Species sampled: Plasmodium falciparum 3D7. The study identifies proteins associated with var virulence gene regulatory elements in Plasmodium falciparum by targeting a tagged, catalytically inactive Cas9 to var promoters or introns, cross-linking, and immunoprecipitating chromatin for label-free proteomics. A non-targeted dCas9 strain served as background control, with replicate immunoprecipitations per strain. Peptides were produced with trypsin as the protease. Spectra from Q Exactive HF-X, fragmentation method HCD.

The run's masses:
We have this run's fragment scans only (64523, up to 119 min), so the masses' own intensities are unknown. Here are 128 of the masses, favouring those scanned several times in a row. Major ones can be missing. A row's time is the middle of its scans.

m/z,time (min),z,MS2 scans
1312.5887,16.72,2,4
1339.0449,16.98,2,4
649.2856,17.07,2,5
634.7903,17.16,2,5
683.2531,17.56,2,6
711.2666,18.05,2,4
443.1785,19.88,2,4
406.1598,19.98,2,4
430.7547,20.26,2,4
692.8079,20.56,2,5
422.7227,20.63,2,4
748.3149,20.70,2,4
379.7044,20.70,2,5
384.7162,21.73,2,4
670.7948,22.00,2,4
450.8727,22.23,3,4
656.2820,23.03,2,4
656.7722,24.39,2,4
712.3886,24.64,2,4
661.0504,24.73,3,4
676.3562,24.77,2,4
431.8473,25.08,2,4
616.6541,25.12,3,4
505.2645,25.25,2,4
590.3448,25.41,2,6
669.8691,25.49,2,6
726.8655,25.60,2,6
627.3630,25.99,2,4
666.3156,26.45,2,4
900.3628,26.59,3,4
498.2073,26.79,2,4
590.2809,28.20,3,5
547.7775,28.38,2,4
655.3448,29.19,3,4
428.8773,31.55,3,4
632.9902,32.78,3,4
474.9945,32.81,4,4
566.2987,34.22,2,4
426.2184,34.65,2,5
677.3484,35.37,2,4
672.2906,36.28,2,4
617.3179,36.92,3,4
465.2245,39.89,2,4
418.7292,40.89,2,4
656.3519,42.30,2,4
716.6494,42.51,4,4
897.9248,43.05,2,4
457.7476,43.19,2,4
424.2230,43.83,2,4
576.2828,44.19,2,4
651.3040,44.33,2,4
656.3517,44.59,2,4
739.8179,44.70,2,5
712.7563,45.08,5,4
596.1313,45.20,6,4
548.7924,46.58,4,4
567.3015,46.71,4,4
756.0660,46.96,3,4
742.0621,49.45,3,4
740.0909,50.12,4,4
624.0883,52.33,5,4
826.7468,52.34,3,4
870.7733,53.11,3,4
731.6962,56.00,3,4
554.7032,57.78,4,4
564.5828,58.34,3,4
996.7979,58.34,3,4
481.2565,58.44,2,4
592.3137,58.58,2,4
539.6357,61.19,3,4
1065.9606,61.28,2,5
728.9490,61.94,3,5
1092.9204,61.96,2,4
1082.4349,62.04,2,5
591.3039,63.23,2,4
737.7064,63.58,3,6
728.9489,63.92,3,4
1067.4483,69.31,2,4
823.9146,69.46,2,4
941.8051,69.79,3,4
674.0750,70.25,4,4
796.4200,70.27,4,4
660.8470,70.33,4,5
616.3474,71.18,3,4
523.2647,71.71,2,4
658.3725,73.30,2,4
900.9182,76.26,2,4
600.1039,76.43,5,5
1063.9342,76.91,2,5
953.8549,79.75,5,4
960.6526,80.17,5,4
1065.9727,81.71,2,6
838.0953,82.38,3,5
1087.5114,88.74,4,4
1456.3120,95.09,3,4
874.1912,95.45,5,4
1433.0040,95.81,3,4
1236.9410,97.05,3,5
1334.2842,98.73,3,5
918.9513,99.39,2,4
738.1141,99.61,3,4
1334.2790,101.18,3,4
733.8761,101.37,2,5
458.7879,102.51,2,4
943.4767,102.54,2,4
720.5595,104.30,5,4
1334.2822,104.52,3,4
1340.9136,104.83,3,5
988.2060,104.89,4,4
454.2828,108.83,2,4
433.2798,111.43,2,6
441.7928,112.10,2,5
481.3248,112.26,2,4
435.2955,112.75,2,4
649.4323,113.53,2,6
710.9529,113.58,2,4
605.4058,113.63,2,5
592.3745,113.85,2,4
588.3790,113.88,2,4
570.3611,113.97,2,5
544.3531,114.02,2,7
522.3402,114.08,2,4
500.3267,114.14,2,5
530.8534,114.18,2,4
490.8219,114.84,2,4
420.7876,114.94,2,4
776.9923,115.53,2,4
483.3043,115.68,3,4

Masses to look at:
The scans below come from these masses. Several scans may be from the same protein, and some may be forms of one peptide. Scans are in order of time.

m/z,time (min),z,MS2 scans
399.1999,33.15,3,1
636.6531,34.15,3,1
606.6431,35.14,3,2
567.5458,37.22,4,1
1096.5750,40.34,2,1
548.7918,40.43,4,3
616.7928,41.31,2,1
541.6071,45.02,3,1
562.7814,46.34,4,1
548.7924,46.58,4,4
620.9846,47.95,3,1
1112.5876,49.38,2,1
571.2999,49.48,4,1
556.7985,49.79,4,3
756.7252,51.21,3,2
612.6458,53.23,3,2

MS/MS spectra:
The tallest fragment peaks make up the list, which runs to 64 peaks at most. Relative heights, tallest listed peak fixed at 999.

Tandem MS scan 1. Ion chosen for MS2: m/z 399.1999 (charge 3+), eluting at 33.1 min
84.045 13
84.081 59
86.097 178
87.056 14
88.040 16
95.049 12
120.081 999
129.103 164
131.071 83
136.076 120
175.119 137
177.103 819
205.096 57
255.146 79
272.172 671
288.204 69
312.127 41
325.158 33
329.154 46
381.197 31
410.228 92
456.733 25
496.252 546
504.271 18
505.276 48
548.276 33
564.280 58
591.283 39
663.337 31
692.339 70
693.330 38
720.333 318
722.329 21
Ions assigned: 175.119 = y1 | 272.172 = y2 | 564.280 = y4 | 410.228 = y6^2+ | 496.252 = y8^2+ | 205.096 = b2 | 255.146 = y2-NH3 | 177.103 = a2 | 84.045 = immonium E-H2O | 88.040 = immonium D | 120.081 = immonium F | 136.076 = immonium Y
First choice: GFGDRVYEPR [very high]

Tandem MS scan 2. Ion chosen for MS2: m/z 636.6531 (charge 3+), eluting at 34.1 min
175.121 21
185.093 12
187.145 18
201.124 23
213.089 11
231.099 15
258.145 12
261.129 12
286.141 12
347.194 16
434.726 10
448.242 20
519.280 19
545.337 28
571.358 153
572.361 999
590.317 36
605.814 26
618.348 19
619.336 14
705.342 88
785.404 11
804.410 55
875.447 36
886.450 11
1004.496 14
Ions assigned: 347.194 = y3 | 448.242 = y4 | 519.280 = y5 | 590.317 = y6 | 705.342 = y7 | 804.410 = y8 | 875.447 = y9 | 1004.496 = y10 | 258.145 = y2-H2O | 785.404 = b7-H2O | 886.450 = b8-H2O | 187.145 = a2
First choice: TLK[Lactyl]GETTTEAVDAATAEK [very low]

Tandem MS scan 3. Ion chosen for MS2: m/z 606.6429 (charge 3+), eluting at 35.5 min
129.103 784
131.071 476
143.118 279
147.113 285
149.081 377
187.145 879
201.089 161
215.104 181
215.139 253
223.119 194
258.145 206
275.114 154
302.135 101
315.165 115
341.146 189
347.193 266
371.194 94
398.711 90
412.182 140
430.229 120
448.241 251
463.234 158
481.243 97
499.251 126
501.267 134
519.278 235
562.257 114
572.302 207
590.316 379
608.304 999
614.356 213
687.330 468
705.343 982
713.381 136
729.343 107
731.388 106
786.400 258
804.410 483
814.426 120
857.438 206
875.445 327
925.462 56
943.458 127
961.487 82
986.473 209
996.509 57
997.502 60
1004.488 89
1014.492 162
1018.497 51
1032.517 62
Ions assigned: 147.113 = y1 | 347.193 = y3 | 448.241 = y4 | 519.278 = y5 | 590.316 = y6 | 705.343 = y7 | 804.410 = y8 | 875.445 = y9 | 1004.488 = y10 | 215.139 = b2 | 731.388 = b7 | 814.426 = b8 | 129.103 = y1-H2O | 258.145 = y2-H2O | 430.229 = y4-H2O | 501.267 = y5-H2O | 572.302 = y6-H2O | 687.330 = y7-H2O | 786.400 = y8-H2O | 857.438 = y9-H2O | 986.473 = y10-H2O | 729.343 = y15-H2O^2+ | 713.381 = b7-H2O | 398.711 = b8-H2O^2+ | 925.462 = b9-H2O | 463.234 = b9-H2O^2+ | 996.509 = b10-H2O | 499.251 = b10-NH3^2+ | 187.145 = a2 | 201.089 = int. EA | 215.104 = int. VD | 302.135 = int. TAE | 315.165 = int. KGE
First choice: TLKGETTT[Dehydrated]EAVDAATAEK [very low] or TLKGETTTEAVD[Dehydrated]AATAEK [very low] or TLKGE[Dehydrated]TTTEAVDAATAEK [very low] or TLKGETTTE[Dehydrated]AVDAATAEK [very low]

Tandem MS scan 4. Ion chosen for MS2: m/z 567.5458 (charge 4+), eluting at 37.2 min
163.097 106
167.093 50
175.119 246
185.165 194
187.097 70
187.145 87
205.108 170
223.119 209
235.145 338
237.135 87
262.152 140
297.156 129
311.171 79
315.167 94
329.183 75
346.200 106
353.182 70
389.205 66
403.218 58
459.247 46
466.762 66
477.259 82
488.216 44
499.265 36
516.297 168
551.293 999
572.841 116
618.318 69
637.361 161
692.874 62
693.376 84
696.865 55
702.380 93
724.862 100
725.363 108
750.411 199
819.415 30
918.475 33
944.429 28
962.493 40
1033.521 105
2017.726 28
Ions assigned: 175.119 = y1 | 466.762 = y7^2+ | 516.297 = y8^2+ | 572.841 = y9^2+ | 637.361 = y10^2+ | 750.411 = y12^2+ | 692.874 = y11-H2O^2+ | 693.376 = y11-NH3^2+ | 235.145 = a2
First choice: YVKEM[Oxidation]TPEEIVNSRPFRR [high]

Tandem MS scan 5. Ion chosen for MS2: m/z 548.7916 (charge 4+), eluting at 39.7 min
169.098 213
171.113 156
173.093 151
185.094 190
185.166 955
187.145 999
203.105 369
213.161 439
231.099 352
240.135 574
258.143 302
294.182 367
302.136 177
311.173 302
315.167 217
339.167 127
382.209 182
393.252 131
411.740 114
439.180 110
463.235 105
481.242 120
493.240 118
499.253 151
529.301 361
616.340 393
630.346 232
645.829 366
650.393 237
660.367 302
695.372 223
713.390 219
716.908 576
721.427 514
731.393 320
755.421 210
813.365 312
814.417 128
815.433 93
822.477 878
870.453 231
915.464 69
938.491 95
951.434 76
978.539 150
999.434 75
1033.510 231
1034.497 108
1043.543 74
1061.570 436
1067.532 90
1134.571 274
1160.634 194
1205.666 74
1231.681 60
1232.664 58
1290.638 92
Ions assigned: 294.182 = y2 | 393.252 = y3 | 650.393 = y5 | 721.427 = y6 | 822.477 = y7 | 411.740 = y7^2+ | 1061.570 = y10 | 1160.634 = y11 | 1231.681 = y12 | 616.340 = y12^2+ | 463.235 = y18^4+ | 529.301 = b5 | 630.346 = b6 | 731.393 = b7 | 481.242 = b9^2+ | 1043.543 = y10-H2O | 713.390 = b7-H2O | 187.145 = a2 | 302.136 = int. TEA | 315.167 = int. KGE | 339.167 = int. AVD[Dehydrated]A
First choice: TLKGETTTEAVD[Dehydrated]AATAEKVFK [high]

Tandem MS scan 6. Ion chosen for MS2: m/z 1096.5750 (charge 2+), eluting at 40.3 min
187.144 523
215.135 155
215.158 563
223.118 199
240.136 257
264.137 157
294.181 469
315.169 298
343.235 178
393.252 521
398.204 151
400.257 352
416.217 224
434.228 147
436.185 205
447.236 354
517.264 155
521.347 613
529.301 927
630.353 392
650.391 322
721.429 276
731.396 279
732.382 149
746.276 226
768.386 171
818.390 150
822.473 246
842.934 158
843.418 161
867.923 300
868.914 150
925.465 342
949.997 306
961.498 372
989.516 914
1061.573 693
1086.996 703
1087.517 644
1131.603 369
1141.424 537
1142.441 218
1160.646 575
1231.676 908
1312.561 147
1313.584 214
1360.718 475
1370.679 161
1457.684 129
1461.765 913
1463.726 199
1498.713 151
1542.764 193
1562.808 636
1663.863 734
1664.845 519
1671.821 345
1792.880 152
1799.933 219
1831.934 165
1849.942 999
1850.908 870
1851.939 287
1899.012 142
Same neutral mass as scan 5, at another charge. The peaks in common include that scan's y2, y3, y5, y6, y7, y10, y11 and y12.
Ions assigned: 294.181 = y2 | 393.252 = y3 | 521.347 = y4 | 650.391 = y5 | 721.429 = y6 | 822.473 = y7 | 1061.573 = y10 | 1160.646 = y11 | 1231.676 = y12 | 1360.718 = y13 | 1461.765 = y14 | 1562.808 = y15 | 1663.863 = y16 | 1792.880 = y17 | 1849.942 = y18 | 925.465 = y18^2+ | 989.516 = y19^2+ | 215.135 = b2 | 343.235 = b3 | 400.257 = b4 | 529.301 = b5 | 630.353 = b6 | 731.396 = b7 | 961.498 = b9 | 1131.603 = b11 | 1370.679 = b14 | 1542.764 = b16 | 1671.821 = b17 | 1799.933 = b18 | 1899.012 = b19 | 949.997 = b19^2+ | 1831.934 = y18-H2O | 187.144 = a2 | 315.169 = int. KGE | 416.217 = int. KGET
First choice: TLKGETTTEAVD[Dehydrated]AATAEKVFK [high]

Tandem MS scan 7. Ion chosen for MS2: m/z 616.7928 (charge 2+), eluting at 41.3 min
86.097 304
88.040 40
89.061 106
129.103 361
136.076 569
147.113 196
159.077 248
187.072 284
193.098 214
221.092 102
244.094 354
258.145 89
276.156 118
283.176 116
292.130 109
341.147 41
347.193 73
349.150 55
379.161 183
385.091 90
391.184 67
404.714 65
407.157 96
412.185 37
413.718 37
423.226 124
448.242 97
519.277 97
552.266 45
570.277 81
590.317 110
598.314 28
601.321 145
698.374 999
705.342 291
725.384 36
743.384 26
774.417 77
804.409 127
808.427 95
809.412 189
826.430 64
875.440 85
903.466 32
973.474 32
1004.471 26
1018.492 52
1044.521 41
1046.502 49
Ions assigned: 147.113 = y1 | 276.156 = y2 | 391.184 = y3 | 601.321 = y5 | 698.374 = y6 | 826.430 = y7 | 413.718 = y7^2+ | 187.072 = b2 | 244.094 = b3 | 407.157 = b4 | 129.103 = y1-H2O | 258.145 = y2-H2O | 808.427 = y7-H2O | 809.412 = y7-NH3 | 404.714 = y7-H2O^2+ | 88.040 = a1 | 159.077 = a2 | 379.161 = a4 | 193.098 = int. GY-CO | 221.092 = int. GY | 292.130 = int. YQ | 349.150 = int. GYQ | 423.226 = int. PPLD | 552.266 = int. PPLDE | 86.097 = immonium L/I | 136.076 = immonium Y
First choice: DAGYQPPLDEK [very high]

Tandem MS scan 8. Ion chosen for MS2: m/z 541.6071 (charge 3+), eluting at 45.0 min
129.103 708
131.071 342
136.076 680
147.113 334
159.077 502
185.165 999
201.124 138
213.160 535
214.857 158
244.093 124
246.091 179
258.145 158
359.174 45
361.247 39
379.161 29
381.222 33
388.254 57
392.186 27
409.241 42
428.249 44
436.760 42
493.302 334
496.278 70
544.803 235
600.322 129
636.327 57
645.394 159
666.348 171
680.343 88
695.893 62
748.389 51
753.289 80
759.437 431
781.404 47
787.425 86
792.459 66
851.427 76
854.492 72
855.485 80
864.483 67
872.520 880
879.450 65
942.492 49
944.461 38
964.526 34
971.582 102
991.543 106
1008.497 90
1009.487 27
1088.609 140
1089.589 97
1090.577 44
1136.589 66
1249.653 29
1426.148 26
Relative to scan 7, the neutral mass is about 390.23 Da heavier. Recurring here: that scan's b3 and y1. Moved by the same mass: that scan's y3 to 781.404 (y6 here), y5 to 991.543 (y8 here), y6 to 1088.609 (y9 here).
Ions assigned: 147.113 = y1 | 409.241 = y3 | 781.404 = y6 | 991.543 = y8 | 496.278 = y8^2+ | 1088.609 = y9 | 544.803 = y9^2+ | 244.093 = b3 | 129.103 = y1-H2O | 600.322 = y10-NH3^2+ | 159.077 = a2 | 136.076 = immonium Y
First choice: DAGYQPPLDEKYVK [high]
Another precursor seems to contribute: MNMLKENVDYIQK, 3+, precursor 542.61. Ions: 246.091 = b2 | 388.254 = y3 | 666.348 = y5 | 1008.497 = y8 | 1136.589 = y9

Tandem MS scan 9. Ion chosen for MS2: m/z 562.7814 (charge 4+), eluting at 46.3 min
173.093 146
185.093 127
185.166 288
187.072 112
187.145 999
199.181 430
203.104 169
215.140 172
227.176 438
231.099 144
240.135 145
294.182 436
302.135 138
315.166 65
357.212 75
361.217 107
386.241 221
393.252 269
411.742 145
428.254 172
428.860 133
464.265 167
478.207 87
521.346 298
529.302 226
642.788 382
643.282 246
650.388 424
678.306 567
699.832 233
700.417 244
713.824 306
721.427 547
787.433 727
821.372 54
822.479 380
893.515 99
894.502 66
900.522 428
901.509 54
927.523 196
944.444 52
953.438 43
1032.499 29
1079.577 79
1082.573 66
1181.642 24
Compared with scan 5, the neutral mass is about 55.96 Da heavier. Recurring here: that scan's b5, y2, y3, y5, y6, y7 and y7^2+.
Ions assigned: 294.182 = y2 | 393.252 = y3 | 521.346 = y4 | 650.388 = y5 | 721.427 = y6 | 361.217 = y6^2+ | 822.479 = y7 | 411.742 = y7^2+ | 893.515 = y8 | 1079.577 = y10 | 953.438 = y18^2+ | 215.140 = b2 | 529.302 = b5 | 642.788 = b12^2+ | 678.306 = b13^2+ | 713.824 = b14^2+ | 699.832 = y13-H2O^2+ | 944.444 = y18-H2O^2+ | 187.145 = a2 | 173.093 = int. AT | 185.093 = int. TT-H2O | 187.072 = int. GE | 203.104 = int. TT | 231.099 = int. ET | 302.135 = int. TAE | 315.166 = int. KGE | 357.212 = int. EKV | 428.254 = int. LKGE
First choice: TLKGETTTEAVDAATAEKVFK and a calcium ion in place of two protons (+37.947 Da), position not fixed by the fragments [high]

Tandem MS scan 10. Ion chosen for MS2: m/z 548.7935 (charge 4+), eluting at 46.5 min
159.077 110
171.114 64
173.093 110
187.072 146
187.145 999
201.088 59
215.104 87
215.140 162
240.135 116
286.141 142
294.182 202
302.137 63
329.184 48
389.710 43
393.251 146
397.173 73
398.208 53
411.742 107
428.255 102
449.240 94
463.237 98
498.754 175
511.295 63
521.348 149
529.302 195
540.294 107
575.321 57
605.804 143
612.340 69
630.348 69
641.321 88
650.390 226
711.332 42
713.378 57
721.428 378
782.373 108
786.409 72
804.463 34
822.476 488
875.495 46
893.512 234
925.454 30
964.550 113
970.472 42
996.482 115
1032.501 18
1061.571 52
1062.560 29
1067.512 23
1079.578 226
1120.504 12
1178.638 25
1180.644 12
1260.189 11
Ions assigned: 294.182 = y2 | 393.251 = y3 | 521.348 = y4 | 650.390 = y5 | 721.428 = y6 | 822.476 = y7 | 411.742 = y7^2+ | 893.512 = y8 | 964.550 = y9 | 1079.578 = y10 | 540.294 = y10^2+ | 1178.638 = y11 | 215.140 = b2 | 529.302 = b5 | 630.348 = b6 | 804.463 = y7-H2O | 875.495 = y8-H2O | 1061.571 = y10-H2O | 1062.560 = y10-NH3 | 511.295 = b5-H2O | 612.340 = b6-H2O | 463.237 = b9-H2O^2+ | 498.754 = b10-H2O^2+ | 605.804 = b12-H2O^2+ | 641.321 = b13-H2O^2+ | 187.145 = a2 | 159.077 = int. GE-CO | 171.114 = int. AV | 173.093 = int. AT | 187.072 = int. GE | 201.088 = int. EA | 215.104 = int. VD | 286.141 = int. TT[Dehydrated]T | 302.137 = int. TEA | 329.184 = int. AEK | 428.255 = int. LKGE
First choice: TLKGETT[Dehydrated]TEAVDAATAEKVFK [very low] or TLKGETTTE[Dehydrated]AVDAATAEKVFK [very low] or TLKGETTT[Dehydrated]EAVDAATAEKVFK [very low]

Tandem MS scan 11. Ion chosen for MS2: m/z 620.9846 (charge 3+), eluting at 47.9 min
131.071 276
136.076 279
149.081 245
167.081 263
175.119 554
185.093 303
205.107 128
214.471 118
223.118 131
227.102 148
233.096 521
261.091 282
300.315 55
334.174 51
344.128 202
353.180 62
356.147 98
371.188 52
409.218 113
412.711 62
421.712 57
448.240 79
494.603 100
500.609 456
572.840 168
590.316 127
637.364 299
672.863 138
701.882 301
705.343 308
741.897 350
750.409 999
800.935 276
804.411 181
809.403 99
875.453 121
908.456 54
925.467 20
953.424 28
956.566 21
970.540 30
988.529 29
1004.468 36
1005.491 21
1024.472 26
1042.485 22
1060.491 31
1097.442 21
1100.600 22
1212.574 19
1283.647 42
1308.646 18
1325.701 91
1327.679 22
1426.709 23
Against scan 4, this peptide measures about 406.22 Da lighter. Recurring here: scan 4's y1, y9^2+, y10^2+ and y12^2+.
Ions assigned: 175.119 = y1 | 572.840 = y9^2+ | 637.364 = y10^2+ | 701.882 = y11^2+ | 750.409 = y12^2+ | 500.609 = y12^3+ | 800.935 = y13^2+ | 261.091 = b2 | 741.897 = y12-NH3^2+ | 344.128 = b3-H2O | 233.096 = a2 | 227.102 = int. PE | 356.147 = int. PEE
First choice: EMTPEEIVNSRPFRR [high]

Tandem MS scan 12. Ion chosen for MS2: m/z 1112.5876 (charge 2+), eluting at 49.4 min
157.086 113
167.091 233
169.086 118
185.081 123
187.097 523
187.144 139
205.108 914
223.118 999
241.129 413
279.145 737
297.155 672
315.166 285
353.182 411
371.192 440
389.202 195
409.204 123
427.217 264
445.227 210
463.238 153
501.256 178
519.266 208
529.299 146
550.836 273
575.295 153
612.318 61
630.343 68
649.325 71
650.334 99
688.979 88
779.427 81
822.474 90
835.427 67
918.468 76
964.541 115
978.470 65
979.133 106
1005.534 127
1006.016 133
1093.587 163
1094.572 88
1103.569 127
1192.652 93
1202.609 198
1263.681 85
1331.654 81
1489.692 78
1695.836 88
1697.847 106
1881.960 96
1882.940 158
Ions assigned: none made
First choice: no peptide assigned

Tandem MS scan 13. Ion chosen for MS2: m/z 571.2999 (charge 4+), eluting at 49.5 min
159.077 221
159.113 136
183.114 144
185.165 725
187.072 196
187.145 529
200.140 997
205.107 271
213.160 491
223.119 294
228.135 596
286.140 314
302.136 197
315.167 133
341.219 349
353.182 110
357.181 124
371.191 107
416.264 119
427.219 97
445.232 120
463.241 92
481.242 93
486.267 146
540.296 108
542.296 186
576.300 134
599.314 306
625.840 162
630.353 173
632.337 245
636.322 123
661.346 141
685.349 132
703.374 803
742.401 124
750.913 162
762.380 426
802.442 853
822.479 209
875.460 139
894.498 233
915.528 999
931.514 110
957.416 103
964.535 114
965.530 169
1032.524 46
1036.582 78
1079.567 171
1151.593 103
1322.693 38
Ions assigned: none made
First choice: not identified

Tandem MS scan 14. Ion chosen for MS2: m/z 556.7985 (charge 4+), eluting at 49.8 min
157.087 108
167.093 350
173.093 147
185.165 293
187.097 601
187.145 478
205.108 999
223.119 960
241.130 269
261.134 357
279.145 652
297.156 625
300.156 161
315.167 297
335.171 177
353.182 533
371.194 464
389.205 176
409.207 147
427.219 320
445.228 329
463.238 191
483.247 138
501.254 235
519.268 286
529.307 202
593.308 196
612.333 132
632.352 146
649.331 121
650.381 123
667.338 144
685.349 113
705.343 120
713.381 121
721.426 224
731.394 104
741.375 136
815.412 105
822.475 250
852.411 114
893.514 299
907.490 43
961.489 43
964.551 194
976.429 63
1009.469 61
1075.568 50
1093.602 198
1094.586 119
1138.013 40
Ions assigned: none made
First choice: unknown

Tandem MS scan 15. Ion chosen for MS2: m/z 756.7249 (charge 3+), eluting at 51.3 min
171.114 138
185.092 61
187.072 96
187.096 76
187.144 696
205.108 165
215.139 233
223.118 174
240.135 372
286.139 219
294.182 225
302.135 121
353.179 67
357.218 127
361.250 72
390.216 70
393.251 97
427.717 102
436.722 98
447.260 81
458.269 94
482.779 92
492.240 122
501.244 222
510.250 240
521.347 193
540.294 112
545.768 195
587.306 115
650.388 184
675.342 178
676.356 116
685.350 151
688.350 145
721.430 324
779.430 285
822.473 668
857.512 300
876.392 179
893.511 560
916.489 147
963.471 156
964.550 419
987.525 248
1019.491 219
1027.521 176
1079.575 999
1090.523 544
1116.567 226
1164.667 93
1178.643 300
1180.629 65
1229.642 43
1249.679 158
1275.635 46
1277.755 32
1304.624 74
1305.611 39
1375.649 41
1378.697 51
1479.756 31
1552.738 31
Ions assigned: 294.182 = y2 | 393.251 = y3 | 521.347 = y4 | 650.388 = y5 | 721.430 = y6 | 822.473 = y7 | 893.511 = y8 | 447.260 = y8^2+ | 964.550 = y9 | 482.779 = y9^2+ | 1079.575 = y10 | 540.294 = y10^2+ | 1178.643 = y11 | 1249.679 = y12 | 1479.756 = y14 | 1027.521 = y19^2+ | 685.350 = y19^3+ | 215.139 = b2 | 587.306 = b5 | 688.350 = b6 | 1019.491 = b9 | 510.250 = b9^2+ | 1090.523 = b10 | 545.768 = b10^2+ | 1304.624 = b12 | 1375.649 = b13 | 436.722 = b8-H2O^2+ | 501.244 = b9-H2O^2+ | 187.144 = a2 | 171.114 = int. AV | 187.072 = int. GE | 286.139 = int. AVD | 302.135 = int. TEA
First choice: TLK[Carboxymethyl]GETTTEAVDAATAEKVFK [low]

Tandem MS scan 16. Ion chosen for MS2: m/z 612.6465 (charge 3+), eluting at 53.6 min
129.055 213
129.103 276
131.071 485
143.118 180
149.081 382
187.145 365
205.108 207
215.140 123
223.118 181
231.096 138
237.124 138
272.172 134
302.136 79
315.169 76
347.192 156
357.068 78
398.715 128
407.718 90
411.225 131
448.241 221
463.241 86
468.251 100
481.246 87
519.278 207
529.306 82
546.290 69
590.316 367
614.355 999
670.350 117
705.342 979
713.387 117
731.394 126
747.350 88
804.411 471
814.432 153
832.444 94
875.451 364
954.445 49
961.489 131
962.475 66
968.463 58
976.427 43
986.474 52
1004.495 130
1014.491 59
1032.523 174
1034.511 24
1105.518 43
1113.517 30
Compared with scan 6, the neutral mass is about 356.22 Da lighter. The peaks in common include scan 6's b2, b7 and b9. Shifted by that mass, divided by the ion's charge: that scan's y10 to 705.342 (y7 here), y11 to 804.411 (y8 here), y12 to 875.451 (y9 here), y13 to 1004.495 (y10 here), y18^2+ to 747.350 (y15^2+ here).
Ions assigned: 347.192 = y3 | 448.241 = y4 | 519.278 = y5 | 590.316 = y6 | 705.342 = y7 | 804.411 = y8 | 875.451 = y9 | 1004.495 = y10 | 747.350 = y15^2+ | 215.140 = b2 | 731.394 = b7 | 832.444 = b8 | 961.489 = b9 | 481.246 = b9^2+ | 1032.523 = b10 | 129.103 = y1-H2O | 986.474 = y10-H2O | 713.387 = b7-H2O | 814.432 = b8-H2O | 407.718 = b8-H2O^2+ | 187.145 = a2 | 231.096 = int. ET | 302.136 = int. TEA | 315.169 = int. KGE
First choice: TLKGETTTEAVDAATAEK [very high]

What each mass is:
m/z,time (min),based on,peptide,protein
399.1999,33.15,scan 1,GFGDRVYEPR,ALBA1
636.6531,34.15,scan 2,TLK[Lactyl]GETTTEAVDAATAEK (only a guess),"spg of Streptococcus sp., a contaminant, if the peptide is right"
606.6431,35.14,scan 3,TLKGETTT[Dehydrated]EAVDAATAEK (only a guess),"spg of Streptococcus sp., a contaminant, if the peptide is right"
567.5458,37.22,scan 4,YVKEM[Oxidation]TPEEIVNSRPFRR,ALBA1
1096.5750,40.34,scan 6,TLKGETTTEAVD[Dehydrated]AATAEKVFK,"spg of Streptococcus sp., a contaminant"
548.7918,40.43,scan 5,TLKGETTTEAVD[Dehydrated]AATAEKVFK,"spg of Streptococcus sp., a contaminant"
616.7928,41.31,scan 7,DAGYQPPLDEK,ALBA1
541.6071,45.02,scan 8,DAGYQPPLDEKYVK,ALBA1
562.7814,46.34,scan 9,TLKGETTTEAVDAATAEKVFK + a calcium ion in place of two protons (+37.947 Da) (site open),"spg of Streptococcus sp., a contaminant"
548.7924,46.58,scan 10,TLKGETT[Dehydrated]TEAVDAATAEKVFK (site uncertain),"spg of Streptococcus sp., a contaminant"
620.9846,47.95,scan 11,EMTPEEIVNSRPFRR,ALBA1
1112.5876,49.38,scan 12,unassigned,-
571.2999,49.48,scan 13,unassigned,-
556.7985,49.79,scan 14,unassigned,-
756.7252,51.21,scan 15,TLK[Carboxymethyl]GETTTEAVDAATAEKVFK (only a guess),"spg of Streptococcus sp., a contaminant, if the peptide is right"
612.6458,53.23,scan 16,TLKGETTTEAVDAATAEK,"spg of Streptococcus sp., a contaminant"

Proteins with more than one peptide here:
- Scans 1, 4, 7, 8 and 11: 5 peptides of DNA/RNA-binding protein ALBA1 (ALBA1, Q8IAX8). These scans cover residues 113-141 and 167-176 of its 248 residues.
- Scans 5, 6, 9, 10 and 16: 2 peptides of Immunoglobulin G-binding protein G (spg, P06654, Streptococcus sp.), a common contaminant. These scans cover residues 237-257 of its 448 residues. Scans 2, 3 and 15 may belong here too.